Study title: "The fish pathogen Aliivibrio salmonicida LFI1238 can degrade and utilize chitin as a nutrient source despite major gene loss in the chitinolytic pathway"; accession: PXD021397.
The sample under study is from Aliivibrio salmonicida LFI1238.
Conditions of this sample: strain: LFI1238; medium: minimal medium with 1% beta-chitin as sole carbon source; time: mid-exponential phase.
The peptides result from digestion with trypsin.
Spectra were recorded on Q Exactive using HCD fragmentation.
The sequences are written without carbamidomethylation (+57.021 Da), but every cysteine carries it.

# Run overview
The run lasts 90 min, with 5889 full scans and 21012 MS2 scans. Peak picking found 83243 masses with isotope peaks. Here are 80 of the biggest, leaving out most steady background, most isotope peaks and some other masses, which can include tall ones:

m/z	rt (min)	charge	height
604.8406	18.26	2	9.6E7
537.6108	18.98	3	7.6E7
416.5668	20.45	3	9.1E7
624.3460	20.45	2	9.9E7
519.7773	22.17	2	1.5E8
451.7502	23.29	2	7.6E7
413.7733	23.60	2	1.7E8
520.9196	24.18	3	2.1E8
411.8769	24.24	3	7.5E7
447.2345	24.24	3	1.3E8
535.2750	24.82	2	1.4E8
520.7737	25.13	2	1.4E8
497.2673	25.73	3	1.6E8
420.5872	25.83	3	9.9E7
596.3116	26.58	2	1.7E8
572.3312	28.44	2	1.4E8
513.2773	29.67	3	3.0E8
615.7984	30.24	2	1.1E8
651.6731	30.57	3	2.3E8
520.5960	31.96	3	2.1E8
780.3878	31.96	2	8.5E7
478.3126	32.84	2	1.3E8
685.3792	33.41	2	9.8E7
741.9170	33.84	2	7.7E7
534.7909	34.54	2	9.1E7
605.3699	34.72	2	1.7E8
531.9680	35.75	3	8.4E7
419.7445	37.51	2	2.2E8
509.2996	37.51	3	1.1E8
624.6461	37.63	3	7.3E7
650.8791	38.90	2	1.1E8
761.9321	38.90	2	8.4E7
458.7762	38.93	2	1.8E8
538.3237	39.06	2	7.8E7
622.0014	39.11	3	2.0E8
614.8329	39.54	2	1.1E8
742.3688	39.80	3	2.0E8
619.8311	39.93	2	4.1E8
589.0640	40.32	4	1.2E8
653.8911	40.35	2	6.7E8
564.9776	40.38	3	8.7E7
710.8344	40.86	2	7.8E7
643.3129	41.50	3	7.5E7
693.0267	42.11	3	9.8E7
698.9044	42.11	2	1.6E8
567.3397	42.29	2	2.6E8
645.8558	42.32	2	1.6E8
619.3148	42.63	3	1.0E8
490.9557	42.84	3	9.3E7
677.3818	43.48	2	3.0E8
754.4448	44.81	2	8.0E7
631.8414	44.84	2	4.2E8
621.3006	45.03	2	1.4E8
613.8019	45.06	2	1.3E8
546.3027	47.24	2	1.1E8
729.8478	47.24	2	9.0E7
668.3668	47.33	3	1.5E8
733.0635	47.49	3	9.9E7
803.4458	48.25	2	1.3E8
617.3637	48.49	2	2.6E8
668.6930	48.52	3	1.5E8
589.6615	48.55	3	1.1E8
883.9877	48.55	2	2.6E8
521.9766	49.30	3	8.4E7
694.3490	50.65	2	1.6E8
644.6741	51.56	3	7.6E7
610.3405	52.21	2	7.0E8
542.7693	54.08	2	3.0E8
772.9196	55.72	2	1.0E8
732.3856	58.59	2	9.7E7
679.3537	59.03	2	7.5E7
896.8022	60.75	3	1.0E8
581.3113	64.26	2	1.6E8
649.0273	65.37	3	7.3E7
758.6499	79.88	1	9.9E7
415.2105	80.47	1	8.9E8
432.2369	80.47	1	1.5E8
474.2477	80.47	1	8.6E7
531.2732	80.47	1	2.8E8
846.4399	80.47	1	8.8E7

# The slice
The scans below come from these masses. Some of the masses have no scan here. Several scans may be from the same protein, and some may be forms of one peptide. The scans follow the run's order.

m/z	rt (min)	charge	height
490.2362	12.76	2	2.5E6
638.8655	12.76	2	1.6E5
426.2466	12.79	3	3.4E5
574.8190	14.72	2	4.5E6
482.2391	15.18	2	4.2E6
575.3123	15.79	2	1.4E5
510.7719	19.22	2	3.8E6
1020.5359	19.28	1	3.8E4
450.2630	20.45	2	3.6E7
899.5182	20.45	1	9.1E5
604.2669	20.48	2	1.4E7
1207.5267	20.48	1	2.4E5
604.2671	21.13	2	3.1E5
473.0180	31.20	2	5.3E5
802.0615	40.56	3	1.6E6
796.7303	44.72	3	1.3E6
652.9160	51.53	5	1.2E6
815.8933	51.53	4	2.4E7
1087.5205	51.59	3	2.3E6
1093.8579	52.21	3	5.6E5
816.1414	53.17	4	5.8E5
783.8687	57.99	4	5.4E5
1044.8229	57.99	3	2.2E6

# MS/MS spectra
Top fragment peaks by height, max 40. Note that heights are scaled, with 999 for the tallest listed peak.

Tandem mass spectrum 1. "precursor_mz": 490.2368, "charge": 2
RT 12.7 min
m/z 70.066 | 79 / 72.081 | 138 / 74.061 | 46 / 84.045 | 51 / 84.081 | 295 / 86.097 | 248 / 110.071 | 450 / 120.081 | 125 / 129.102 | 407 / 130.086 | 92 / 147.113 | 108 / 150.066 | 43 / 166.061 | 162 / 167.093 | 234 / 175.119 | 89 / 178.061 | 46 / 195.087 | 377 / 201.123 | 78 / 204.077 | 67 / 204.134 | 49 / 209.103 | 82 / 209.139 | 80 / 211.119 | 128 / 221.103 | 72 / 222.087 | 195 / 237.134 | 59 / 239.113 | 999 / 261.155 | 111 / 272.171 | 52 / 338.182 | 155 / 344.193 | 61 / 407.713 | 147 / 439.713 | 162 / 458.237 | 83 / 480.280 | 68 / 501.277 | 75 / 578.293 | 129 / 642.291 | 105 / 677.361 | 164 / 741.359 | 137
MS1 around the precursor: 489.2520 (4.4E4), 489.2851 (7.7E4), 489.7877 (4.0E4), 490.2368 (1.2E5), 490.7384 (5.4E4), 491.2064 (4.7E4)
Best candidate: THVSFM(ox)GGK
Estimated confidence: almost certain
Next best: n/a
Annotated peaks:
72.081 → immonium V
74.061 → a1
84.081 → immonium K-NH3
110.071 → immonium H
120.081 → immonium F
129.102 → y1-H2O
130.086 → y1-NH3
147.113 → y1
204.134 → y2
209.139 → internal HV-CO
211.119 → a2
221.103 → b2-H2O
237.134 → internal HV
239.113 → b2
261.155 → y3
338.182 → b3
344.193 → y4-CH4SO
407.713 → y8-CH4SO 2+
439.713 → y8 2+
458.237 → precursor-CH4SO 2+
578.293 → y6-CH4SO
642.291 → y6
677.361 → y7-CH4SO
741.359 → y7

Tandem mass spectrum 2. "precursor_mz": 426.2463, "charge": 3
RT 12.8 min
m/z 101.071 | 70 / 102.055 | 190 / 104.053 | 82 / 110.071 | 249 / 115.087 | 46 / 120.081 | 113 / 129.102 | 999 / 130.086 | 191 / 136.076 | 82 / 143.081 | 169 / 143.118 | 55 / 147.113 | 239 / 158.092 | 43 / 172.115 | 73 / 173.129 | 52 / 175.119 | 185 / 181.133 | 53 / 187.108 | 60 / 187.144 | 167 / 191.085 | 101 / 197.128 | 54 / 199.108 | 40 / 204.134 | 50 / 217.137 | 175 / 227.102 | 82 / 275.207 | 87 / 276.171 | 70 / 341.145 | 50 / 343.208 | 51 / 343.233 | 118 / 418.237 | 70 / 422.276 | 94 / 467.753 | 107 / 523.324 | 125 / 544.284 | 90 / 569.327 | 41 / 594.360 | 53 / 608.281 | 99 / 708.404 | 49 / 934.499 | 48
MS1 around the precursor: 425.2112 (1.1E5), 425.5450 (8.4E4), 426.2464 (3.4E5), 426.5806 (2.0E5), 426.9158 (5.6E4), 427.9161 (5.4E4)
Best candidate: KTLPENATFKK
Estimated confidence: almost certain
Next best: n/a
Annotated peaks:
102.055 → immonium E
120.081 → immonium F
129.102 → y1-H2O
130.086 → y1-NH3
147.113 → y1
275.207 → y2
341.145 → internal PEN
343.233 → b3
422.276 → y3
467.753 → y8 2+
523.324 → y4
569.327 → b5
594.360 → y5
708.404 → y6
934.499 → y8

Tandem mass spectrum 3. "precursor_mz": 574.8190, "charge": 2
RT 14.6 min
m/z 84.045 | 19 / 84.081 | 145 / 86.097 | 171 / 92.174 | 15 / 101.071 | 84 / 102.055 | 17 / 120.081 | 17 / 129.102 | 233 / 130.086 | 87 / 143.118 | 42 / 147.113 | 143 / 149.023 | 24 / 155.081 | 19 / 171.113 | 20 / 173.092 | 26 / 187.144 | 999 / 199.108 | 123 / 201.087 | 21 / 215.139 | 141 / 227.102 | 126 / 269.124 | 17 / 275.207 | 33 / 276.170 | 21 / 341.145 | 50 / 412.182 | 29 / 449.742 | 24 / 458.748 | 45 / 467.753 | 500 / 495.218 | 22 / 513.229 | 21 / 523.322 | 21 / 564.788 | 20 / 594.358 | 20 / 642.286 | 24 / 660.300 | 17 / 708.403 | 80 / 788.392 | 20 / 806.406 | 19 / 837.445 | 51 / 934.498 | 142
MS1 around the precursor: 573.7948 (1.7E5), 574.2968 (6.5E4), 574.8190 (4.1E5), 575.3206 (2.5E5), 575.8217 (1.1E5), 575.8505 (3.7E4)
Compared with scan 2, the neutral mass is about 128.09 Da lighter. Shared peaks include that scan's y1, y2, y4, y5, y6, y8 and y8 2+. Moved by the same mass: scan 2's b3 to 215.139 (b2 here).
Best candidate: TLPENATFKK
Estimated confidence: almost certain
Next best: n/a
Annotated peaks:
84.045 → immonium E-H2O
84.081 → immonium K-NH3
86.097 → immonium L/I
102.055 → immonium E
120.081 → immonium F
129.102 → y1-H2O
130.086 → y1-NH3
147.113 → y1
155.081 → internal AT-H2O
173.092 → internal AT
187.144 → a2
199.108 → internal PE-CO
215.139 → b2
227.102 → internal PE
275.207 → y2
276.170 → internal FK
341.145 → internal PEN
412.182 → internal PENA
458.748 → y8-H2O 2+
467.753 → y8 2+
513.229 → internal PENAT
523.322 → y4
594.358 → y5
660.300 → internal PENATF
708.403 → y6
837.445 → y7
934.498 → y8

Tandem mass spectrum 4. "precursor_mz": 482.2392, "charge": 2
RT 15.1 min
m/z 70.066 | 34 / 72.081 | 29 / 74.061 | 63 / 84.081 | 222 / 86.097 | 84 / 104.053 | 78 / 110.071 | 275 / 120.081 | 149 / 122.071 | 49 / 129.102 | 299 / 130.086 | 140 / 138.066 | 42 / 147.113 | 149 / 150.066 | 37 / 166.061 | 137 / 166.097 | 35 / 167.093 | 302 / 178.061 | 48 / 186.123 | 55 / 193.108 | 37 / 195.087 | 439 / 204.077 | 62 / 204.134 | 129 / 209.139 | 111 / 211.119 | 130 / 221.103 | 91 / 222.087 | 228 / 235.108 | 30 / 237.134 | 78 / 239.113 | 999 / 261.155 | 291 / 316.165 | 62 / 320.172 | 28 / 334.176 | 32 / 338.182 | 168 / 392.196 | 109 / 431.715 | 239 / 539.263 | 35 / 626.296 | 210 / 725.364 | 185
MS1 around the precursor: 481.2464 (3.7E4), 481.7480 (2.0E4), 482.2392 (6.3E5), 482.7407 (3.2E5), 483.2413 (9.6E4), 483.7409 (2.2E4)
Against scan 1, the neutral mass is about 16.00 Da lighter. The peaks in common include that scan's b2, b3, y1, y2 and y3. Shifted by that mass, divided by the ion's charge: that scan's y6 to 626.296, y7 to 725.364, y8 2+ to 431.715.
Best candidate: THVSFMGGK
Estimated confidence: almost certain
Next best: n/a
Annotated peaks:
72.081 → immonium V
74.061 → a1
84.081 → immonium K-NH3
104.053 → immonium M
110.071 → immonium H
120.081 → immonium F
129.102 → y1-H2O
130.086 → y1-NH3
147.113 → y1
186.123 → y2-H2O
204.134 → y2
209.139 → internal HV-CO
211.119 → a2
221.103 → b2-H2O
235.108 → internal SF
237.134 → internal HV
239.113 → b2
261.155 → y3
316.165 → internal VSF-H2O
320.172 → b3-H2O
334.176 → internal VSF
338.182 → b3
392.196 → y4
431.715 → y8 2+
539.263 → y5
626.296 → y6
725.364 → y7

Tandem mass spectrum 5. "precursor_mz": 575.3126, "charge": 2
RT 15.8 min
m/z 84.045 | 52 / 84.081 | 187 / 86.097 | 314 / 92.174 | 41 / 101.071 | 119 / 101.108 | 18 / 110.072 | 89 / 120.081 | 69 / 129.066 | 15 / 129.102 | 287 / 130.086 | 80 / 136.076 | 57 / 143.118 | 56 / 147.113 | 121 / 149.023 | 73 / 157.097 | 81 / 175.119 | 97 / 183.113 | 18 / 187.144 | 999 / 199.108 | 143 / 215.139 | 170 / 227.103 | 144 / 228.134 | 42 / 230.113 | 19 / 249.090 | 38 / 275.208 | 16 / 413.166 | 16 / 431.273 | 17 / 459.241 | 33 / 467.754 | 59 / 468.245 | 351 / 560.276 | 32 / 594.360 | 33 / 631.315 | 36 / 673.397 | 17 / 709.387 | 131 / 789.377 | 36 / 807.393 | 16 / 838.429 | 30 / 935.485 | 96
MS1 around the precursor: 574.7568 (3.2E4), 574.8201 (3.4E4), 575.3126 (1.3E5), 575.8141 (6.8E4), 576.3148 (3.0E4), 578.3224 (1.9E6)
Compared with scan 3, this peptide measures about 0.99 Da heavier. Recurring here: scan 3's b2, y1, y2 and y5. Shifted by that mass, divided by the ion's charge: that scan's y6 to 709.387, y7 to 838.429, y8 to 935.485, y8 2+ to 468.245.
Best candidate: TLPEN(deam)ATFKK
Estimated confidence: almost certain
Next best: n/a
Annotated peaks:
84.045 → immonium E-H2O
84.081 → immonium K-NH3
86.097 → immonium L/I
101.108 → immonium K
120.081 → immonium F
129.102 → y1-H2O
130.086 → y1-NH3
147.113 → y1
187.144 → a2
199.108 → internal PE-CO
215.139 → b2
227.103 → internal PE
275.208 → y2
413.166 → internal PEN(deam)A
459.241 → y8-H2O 2+
468.245 → y8 2+
594.360 → y5
709.387 → y6
838.429 → y7
935.485 → y8

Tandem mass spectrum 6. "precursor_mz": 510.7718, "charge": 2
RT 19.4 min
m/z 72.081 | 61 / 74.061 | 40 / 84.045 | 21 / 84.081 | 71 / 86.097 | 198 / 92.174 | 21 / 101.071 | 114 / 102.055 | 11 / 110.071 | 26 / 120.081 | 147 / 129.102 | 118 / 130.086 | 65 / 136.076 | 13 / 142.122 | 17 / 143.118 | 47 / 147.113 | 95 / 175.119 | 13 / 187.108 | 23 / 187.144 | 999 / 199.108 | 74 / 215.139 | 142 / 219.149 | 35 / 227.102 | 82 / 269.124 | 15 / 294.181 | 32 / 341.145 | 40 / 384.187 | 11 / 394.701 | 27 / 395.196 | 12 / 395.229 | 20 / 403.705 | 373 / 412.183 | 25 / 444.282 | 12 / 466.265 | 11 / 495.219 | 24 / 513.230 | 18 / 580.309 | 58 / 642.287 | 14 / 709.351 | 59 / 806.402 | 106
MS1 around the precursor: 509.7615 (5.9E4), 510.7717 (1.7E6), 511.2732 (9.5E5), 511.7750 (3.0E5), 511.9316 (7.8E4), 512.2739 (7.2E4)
Compared with scan 3, the neutral mass is about 128.09 Da lighter. Shared peaks include scan 3's b2 and y1. Shifted by that mass: that scan's y4 to 395.229 (y3 here), y5 to 466.265 (y4 here), y6 to 580.309 (y5 here), y7 to 709.351 (y6 here), y8 to 806.402 (y7 here).
Best candidate: TLPENATFK
Estimated confidence: almost certain
Next best: n/a
Annotated peaks:
74.061 → a1
84.045 → immonium E-H2O
84.081 → immonium K-NH3
86.097 → immonium L/I
102.055 → immonium E
120.081 → immonium F
129.102 → y1-H2O
130.086 → y1-NH3
147.113 → y1
187.144 → a2
199.108 → internal PE-CO
215.139 → b2
227.102 → internal PE
294.181 → y2
341.145 → internal PEN
394.701 → y7-H2O 2+
395.196 → y7-NH3 2+
395.229 → y3
403.705 → y7 2+
412.183 → internal PENA
466.265 → y4
513.230 → internal PENAT
580.309 → y5
709.351 → y6
806.402 → y7

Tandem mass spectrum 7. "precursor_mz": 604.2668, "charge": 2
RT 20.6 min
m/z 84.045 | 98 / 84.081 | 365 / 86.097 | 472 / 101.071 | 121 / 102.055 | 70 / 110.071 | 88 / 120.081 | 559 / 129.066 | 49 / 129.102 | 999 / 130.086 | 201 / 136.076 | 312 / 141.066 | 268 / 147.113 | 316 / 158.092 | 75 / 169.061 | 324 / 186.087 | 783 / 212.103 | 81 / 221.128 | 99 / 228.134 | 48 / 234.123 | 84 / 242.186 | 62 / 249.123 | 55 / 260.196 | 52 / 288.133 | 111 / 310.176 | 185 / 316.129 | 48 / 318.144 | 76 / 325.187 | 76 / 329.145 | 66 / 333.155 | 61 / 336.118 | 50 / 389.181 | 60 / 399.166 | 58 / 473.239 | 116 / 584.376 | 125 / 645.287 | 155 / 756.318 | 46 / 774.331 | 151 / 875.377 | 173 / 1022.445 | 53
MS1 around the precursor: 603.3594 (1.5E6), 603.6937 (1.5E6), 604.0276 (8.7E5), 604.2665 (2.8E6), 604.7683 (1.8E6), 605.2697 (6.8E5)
Best candidate: ANFTEGDYYK
Estimated confidence: almost certain
Next best: n/a
Annotated peaks:
84.045 → immonium E-H2O
84.081 → immonium K-NH3
102.055 → immonium E
120.081 → immonium F
129.102 → y1-H2O
130.086 → y1-NH3
136.076 → immonium Y
147.113 → y1
158.092 → a2
169.061 → b2-NH3
186.087 → b2
221.128 → internal FT-CO
249.123 → internal FT
310.176 → y2
316.129 → b3-NH3
333.155 → b3
336.118 → internal GDY
473.239 → y3
645.287 → y5
756.318 → y6-H2O
774.331 → y6
875.377 → y7
1022.445 → y8

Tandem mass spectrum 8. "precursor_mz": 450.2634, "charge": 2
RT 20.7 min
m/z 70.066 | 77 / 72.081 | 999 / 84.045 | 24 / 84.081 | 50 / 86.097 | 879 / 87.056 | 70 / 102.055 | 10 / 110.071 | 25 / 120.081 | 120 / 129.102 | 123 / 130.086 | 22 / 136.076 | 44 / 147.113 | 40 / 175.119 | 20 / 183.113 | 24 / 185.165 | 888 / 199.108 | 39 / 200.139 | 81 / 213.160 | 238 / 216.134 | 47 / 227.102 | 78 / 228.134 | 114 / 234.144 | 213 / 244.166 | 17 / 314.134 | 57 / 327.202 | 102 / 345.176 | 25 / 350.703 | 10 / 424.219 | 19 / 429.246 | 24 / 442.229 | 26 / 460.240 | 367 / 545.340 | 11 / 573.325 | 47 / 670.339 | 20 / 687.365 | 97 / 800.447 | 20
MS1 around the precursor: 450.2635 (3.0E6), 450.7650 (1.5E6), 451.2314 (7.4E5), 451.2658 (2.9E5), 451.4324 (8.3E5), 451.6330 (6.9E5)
Best candidate: VLNLPESK
Estimated confidence: almost certain
Next best: n/a
Annotated peaks:
70.066 → immonium P
72.081 → immonium V
84.045 → immonium E-H2O
84.081 → immonium K-NH3
86.097 → immonium L/I
87.056 → immonium N
102.055 → immonium E
129.102 → y1-H2O
130.086 → y1-NH3
147.113 → y1
185.165 → a2
199.108 → internal PE-CO
200.139 → internal LN-CO
213.160 → b2
216.134 → y2-H2O
227.102 → internal PE
228.134 → internal LN
234.144 → y2
314.134 → internal PES
327.202 → b3
345.176 → y3-H2O
442.229 → y4-H2O
460.240 → y4
573.325 → y5
670.339 → y6-NH3
687.365 → y6
800.447 → y7

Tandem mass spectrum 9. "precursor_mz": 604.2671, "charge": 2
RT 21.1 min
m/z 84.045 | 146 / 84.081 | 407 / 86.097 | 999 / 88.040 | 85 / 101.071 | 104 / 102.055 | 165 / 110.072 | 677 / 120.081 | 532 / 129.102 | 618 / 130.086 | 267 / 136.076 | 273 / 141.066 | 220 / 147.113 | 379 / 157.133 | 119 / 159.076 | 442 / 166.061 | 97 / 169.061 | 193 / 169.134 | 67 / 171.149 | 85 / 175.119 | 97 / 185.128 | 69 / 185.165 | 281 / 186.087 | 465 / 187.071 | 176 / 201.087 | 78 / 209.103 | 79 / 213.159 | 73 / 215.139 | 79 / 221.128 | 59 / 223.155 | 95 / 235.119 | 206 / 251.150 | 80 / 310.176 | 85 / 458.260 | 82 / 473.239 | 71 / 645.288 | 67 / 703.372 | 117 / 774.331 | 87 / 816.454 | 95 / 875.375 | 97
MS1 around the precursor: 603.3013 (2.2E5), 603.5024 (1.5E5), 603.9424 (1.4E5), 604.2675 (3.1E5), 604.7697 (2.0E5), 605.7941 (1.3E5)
Same precursor as scan 7 and at about the same time. Shared peaks include that scan's b2, y1, y2, y3, y5, y6 and y7.
Best candidate: ANFTEGDYYK
Estimated confidence: almost certain
Next best: n/a
Annotated peaks:
84.045 → immonium E-H2O
84.081 → immonium K-NH3
88.040 → immonium D
102.055 → immonium E
120.081 → immonium F
129.102 → y1-H2O
130.086 → y1-NH3
136.076 → immonium Y
147.113 → y1
169.061 → b2-NH3
186.087 → b2
310.176 → y2
473.239 → y3
645.288 → y5
774.331 → y6
875.375 → y7

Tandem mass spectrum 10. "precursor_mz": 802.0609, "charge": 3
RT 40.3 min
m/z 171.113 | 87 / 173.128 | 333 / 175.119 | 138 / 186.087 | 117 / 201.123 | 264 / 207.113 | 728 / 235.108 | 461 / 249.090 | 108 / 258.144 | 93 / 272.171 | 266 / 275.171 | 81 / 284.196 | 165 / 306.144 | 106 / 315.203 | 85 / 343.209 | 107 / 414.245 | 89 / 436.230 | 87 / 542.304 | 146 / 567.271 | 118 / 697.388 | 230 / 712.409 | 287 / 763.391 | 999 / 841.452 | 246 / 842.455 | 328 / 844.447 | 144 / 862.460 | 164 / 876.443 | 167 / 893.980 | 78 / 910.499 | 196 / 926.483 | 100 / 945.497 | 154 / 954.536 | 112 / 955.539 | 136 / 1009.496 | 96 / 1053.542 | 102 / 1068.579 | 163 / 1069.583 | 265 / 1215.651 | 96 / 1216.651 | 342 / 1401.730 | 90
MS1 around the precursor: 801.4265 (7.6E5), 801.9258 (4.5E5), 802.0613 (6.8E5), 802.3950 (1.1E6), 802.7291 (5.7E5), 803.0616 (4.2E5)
Best candidate: AYATM(ox)VSLGIEDKM(ox)VPVMFNR
Estimated confidence: highly likely
Next best: n/a
Annotated peaks:
175.119 → y1
207.113 → a2
235.108 → b2
284.196 → internal LGI
306.144 → b3
436.230 → y3
567.271 → y4
763.391 → y6
844.447 → y15-CH4SO 2+
862.460 → y7
876.443 → y15 2+
945.497 → y8-CH4SO
1009.496 → y8
Probable second peptide in the scan: SLGQFNLEGIQAAPR (2+, m/z 800.93): b2 201.123, b3 258.144, y2 272.171, y3 343.209, y4 414.245, y5 542.304, y7 712.409, y8 841.452, y9 954.536, y10 1068.579, y11 1215.651

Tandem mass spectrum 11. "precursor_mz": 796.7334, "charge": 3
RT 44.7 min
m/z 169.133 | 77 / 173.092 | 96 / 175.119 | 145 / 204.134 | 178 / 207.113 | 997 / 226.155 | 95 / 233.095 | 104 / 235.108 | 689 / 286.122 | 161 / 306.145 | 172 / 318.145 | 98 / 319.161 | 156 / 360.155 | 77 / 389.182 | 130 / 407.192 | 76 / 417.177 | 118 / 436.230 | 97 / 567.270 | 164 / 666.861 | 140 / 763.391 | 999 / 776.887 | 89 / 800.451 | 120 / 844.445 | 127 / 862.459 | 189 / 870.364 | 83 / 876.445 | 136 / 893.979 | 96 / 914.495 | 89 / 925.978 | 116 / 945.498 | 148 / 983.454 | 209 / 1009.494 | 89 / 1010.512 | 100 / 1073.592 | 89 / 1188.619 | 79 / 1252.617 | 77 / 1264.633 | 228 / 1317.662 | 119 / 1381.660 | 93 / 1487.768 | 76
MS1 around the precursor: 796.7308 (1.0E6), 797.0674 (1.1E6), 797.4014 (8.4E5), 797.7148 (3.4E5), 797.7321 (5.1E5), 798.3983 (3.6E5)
Compared with scan 10, this peptide measures about 15.98 Da lighter. Recurring here: that scan's b3, y1, y3, y4, y6, y7, y8 and y15 2+.
Best candidate: AYATMVSLGIEDKM(ox)VPVMFNR
Estimated confidence: almost certain
Next best: n/a
Annotated peaks:
173.092 → internal AT
175.119 → y1
207.113 → a2
233.095 → internal TM
235.108 → b2
306.145 → b3
318.145 → internal MVS
389.182 → b4-H2O
407.192 → b4
436.230 → y3
567.270 → y4
763.391 → y6
844.445 → y15-CH4SO 2+
862.459 → y7
876.445 → y15 2+
893.979 → y16-CH4SO 2+
925.978 → y16 2+
945.498 → y8-CH4SO
1009.494 → y8
1073.592 → y9-CH4SO
1188.619 → y10-CH4SO
1252.617 → y10
1317.662 → y11-CH4SO
1381.660 → y11
1487.768 → y13-CH4SO

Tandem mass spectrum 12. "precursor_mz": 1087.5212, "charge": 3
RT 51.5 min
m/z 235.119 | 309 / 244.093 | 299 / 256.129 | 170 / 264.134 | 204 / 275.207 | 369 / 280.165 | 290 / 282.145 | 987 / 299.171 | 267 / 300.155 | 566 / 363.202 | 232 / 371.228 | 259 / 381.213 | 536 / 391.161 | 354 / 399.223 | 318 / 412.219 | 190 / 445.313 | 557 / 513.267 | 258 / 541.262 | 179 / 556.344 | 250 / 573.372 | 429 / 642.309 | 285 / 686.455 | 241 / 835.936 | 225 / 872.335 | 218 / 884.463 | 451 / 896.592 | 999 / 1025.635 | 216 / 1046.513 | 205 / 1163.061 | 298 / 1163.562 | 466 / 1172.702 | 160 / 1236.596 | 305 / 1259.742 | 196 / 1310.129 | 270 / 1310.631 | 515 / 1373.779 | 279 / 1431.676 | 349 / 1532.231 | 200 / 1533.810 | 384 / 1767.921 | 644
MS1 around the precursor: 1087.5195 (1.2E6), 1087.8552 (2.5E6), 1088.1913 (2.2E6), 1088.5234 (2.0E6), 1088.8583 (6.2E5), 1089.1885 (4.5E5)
Best candidate: TPTVNEFFSFYCPHCNSFEPLIQGLKK
Estimated confidence: almost certain
Next best: n/a
Annotated peaks:
235.119 → internal PH
244.093 → internal NE
275.207 → y2
282.145 → b3-H2O
299.171 → internal IQG
300.155 → b3
371.228 → a4
381.213 → b4-H2O
391.161 → internal NEF
399.223 → b4
412.219 → internal PTVN
445.313 → y4
513.267 → b5
541.262 → internal PTVNE
556.344 → y5-NH3
573.372 → y5
642.309 → b6
686.455 → y6
835.936 → y14 2+
884.463 → y15 2+
896.592 → y8
1025.635 → y9
1163.061 → y19 2+
1163.562 → y19 2+ 13C
1172.702 → y10
1236.596 → y20 2+
1259.742 → y11
1310.129 → y21 2+
1310.631 → y21 2+ 13C
1373.779 → y12
1431.676 → y23 2+
1533.810 → y13
1767.921 → y15

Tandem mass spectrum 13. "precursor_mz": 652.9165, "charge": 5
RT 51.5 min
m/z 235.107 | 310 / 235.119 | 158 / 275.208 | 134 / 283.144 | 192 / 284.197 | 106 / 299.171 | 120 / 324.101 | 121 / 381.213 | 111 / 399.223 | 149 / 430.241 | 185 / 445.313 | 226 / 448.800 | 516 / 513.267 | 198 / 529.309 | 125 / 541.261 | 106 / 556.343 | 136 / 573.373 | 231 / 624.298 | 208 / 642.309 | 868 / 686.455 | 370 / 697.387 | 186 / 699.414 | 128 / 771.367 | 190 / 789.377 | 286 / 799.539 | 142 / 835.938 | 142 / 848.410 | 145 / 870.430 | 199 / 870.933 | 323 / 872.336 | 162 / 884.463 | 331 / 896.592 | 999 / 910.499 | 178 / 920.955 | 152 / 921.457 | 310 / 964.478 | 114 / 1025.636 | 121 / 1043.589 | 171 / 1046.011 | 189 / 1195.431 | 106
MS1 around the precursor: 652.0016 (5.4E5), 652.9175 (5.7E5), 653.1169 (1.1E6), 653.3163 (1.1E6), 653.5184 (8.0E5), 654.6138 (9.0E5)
The same neutral mass as scan 12, at another charge and at about the same time. The peaks in common include scan 12's y2, y4, y5, y6, y8, y9, y14 2+ and y15 2+.
Best candidate: TPTVNEFFSFYCPHCNSFEPLIQGLKK
Estimated confidence: almost certain
Next best: n/a
Annotated peaks:
235.107 → internal FS
235.119 → internal PH
275.208 → y2
299.171 → internal IQG
324.101 → internal YC
381.213 → b4-H2O
399.223 → b4
445.313 → y4
448.800 → y8 2+
513.267 → b5
541.261 → internal PTVNE
556.343 → y5-NH3
573.373 → y5
624.298 → b6-H2O
642.309 → b6
686.455 → y6
771.367 → b7-H2O
789.377 → b7
799.539 → y7
835.938 → y14 2+
884.463 → y15 2+
896.592 → y8
964.478 → y16 2+
1025.636 → y9
1046.011 → y17 2+

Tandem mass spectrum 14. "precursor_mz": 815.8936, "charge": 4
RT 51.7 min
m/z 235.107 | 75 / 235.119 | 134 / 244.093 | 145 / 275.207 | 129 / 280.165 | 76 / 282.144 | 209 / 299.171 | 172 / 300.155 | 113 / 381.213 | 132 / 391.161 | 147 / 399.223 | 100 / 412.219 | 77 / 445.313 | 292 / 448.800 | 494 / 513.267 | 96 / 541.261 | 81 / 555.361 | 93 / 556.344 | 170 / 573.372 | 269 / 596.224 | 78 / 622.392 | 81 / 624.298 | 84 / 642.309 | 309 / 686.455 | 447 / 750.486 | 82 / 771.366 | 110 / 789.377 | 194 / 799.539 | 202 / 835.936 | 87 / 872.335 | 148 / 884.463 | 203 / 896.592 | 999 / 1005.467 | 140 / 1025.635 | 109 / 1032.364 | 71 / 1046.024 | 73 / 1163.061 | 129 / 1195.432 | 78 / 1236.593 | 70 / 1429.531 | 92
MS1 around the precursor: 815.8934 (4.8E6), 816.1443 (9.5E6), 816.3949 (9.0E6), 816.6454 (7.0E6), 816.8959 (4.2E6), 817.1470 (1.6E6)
Same neutral mass as scan 13, in a different charge state and at about the same time. The peaks in common include scan 13's y5, y6, y7, y8, y8 2+, y9, y14 2+ and y15 2+.
Best candidate: TPTVNEFFSFYCPHCNSFEPLIQGLKK
Estimated confidence: almost certain
Next best: n/a
Annotated peaks:
235.107 → internal FS
235.119 → internal PH
244.093 → internal NE
275.207 → y2
282.144 → b3-H2O
299.171 → internal IQG
300.155 → b3
381.213 → b4-H2O
391.161 → internal NEF
399.223 → b4
412.219 → internal PTVN
445.313 → y4
448.800 → y8 2+
513.267 → b5
541.261 → internal PTVNE
556.344 → y5-NH3
573.372 → y5
596.224 → internal PHCNS
622.392 → internal PLIQGL
624.298 → b6-H2O
642.309 → b6
686.455 → y6
771.366 → b7-H2O
789.377 → b7
799.539 → y7
835.936 → y14 2+
884.463 → y15 2+
896.592 → y8
1005.467 → b9-H2O
1025.635 → y9
1163.061 → y19 2+
1236.593 → y20 2+

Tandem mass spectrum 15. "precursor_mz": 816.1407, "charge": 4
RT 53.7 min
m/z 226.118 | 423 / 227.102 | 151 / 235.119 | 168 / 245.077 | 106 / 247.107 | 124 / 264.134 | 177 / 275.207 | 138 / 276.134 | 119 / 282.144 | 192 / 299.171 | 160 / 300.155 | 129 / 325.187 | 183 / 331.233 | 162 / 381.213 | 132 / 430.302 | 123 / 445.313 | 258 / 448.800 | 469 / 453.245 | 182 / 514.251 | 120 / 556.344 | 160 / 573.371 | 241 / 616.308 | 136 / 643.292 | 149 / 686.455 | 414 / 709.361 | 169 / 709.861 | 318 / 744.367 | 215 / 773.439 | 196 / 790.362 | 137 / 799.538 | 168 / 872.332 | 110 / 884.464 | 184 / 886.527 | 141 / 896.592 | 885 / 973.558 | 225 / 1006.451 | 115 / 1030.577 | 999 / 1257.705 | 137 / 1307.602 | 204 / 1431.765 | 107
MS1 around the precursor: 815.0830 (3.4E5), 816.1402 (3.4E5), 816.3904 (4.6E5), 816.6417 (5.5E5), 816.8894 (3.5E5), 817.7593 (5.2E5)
Compared with scan 13, the neutral mass is about 0.99 Da heavier. The peaks in common include scan 13's y2, y4, y5, y6, y7, y8, y8 2+ and y15 2+. Shifted by that mass: scan 13's b5 to 514.251, b6 to 643.292, b7 to 790.362.
Best candidate: TPTVN(deam)EFFSFYCPHCNSFEPLIQGLKK
Estimated confidence: highly likely
Next best: n/a
Annotated peaks:
227.102 → internal EP
235.119 → internal PH
245.077 → internal N(deam)E
275.207 → y2
282.144 → b3-H2O
299.171 → internal IQG
300.155 → b3
381.213 → b4-H2O
445.313 → y4
448.800 → y8 2+
514.251 → b5
556.344 → y5-NH3
573.371 → y5
643.292 → b6
686.455 → y6
790.362 → b7
799.538 → y7
884.464 → y15 2+
896.592 → y8
1006.451 → b9-H2O

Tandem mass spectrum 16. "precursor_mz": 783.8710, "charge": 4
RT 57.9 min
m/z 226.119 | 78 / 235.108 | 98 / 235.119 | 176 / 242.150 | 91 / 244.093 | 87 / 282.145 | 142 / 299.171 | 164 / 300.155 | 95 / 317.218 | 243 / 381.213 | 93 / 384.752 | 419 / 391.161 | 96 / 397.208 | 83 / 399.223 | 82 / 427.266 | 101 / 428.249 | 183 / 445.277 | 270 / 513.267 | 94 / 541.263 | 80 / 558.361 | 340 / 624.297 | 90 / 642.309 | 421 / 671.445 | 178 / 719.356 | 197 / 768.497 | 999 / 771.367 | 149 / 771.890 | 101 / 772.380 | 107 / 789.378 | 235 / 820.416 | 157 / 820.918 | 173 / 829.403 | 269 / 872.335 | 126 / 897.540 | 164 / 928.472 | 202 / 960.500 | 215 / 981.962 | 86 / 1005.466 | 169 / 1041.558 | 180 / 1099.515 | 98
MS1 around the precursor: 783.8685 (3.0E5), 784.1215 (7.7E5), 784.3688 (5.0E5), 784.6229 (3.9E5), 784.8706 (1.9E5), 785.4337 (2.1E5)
Against scan 12, the neutral mass is about 128.09 Da lighter. The peaks in common include scan 12's b3, b4, b5 and b6. Shifted by that mass: scan 12's y4 to 317.218 (y3 here), y5 to 445.277 (y4 here), y6 to 558.361 (y5 here), y8 to 768.497 (y7 here), y9 to 897.540 (y8 here).
Best candidate: TPTVNEFFSFYCPHCNSFEPLIQGLK
Estimated confidence: almost certain
Next best: n/a
Annotated peaks:
235.108 → internal FS
235.119 → internal PH
242.150 → internal IQ
244.093 → internal NE
282.145 → b3-H2O
299.171 → internal IQG
300.155 → b3
317.218 → y3
381.213 → b4-H2O
384.752 → y7 2+
391.161 → internal NEF
399.223 → b4
427.266 → y4-H2O
428.249 → y4-NH3
445.277 → y4
513.267 → b5
541.263 → internal PTVNE
558.361 → y5
624.297 → b6-H2O
642.309 → b6
671.445 → y6
768.497 → y7
771.367 → b7-H2O
771.890 → y13 2+
789.378 → b7
820.416 → y14 2+
820.918 → y14 2+ 13C
897.540 → y8
981.962 → y16 2+
1005.466 → b9-H2O

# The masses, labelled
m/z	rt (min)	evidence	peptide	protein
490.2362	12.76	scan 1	THVSFM(ox)GGK	dsbA
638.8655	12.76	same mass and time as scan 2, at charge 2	KTLPENATFKK	dsbA
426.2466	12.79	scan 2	KTLPENATFKK	dsbA
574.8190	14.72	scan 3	TLPENATFKK	dsbA
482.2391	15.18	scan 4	THVSFMGGK	dsbA
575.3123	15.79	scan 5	TLPEN(deam)ATFKK	dsbA
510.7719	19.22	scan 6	TLPENATFK	dsbA
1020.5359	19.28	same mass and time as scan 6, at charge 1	TLPENATFK	dsbA
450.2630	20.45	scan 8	VLNLPESK	dsbA
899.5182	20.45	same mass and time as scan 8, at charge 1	VLNLPESK	dsbA
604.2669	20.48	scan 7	ANFTEGDYYK	dsbA
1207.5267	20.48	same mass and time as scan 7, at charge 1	ANFTEGDYYK	dsbA
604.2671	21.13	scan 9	ANFTEGDYYK	dsbA
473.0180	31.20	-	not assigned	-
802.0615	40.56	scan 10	AYATM(ox)VSLGIEDKM(ox)VPVMFNR	dsbA
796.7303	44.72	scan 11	AYATMVSLGIEDKM(ox)VPVMFNR	dsbA
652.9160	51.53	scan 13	TPTVNEFFSFYCPHCNSFEPLIQGLKK	dsbA
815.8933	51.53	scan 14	TPTVNEFFSFYCPHCNSFEPLIQGLKK	dsbA
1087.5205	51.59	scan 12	TPTVNEFFSFYCPHCNSFEPLIQGLKK	dsbA
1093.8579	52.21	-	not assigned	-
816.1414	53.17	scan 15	TPTVN(deam)EFFSFYCPHCNSFEPLIQGLKK	dsbA
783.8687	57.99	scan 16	TPTVNEFFSFYCPHCNSFEPLIQGLK	dsbA
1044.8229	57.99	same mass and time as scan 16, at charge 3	TPTVNEFFSFYCPHCNSFEPLIQGLK	dsbA

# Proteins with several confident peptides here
- Scans 1, 2, 3, 4, 5, 6, 7, 8, 9, 10, 11, 12, 13, 14, 15 and 16: 9 peptides of Thiol:disulfide interchange protein (dsbA, B6ENZ4). These scans cover residues 28-91 and 99-119 of its 207 residues.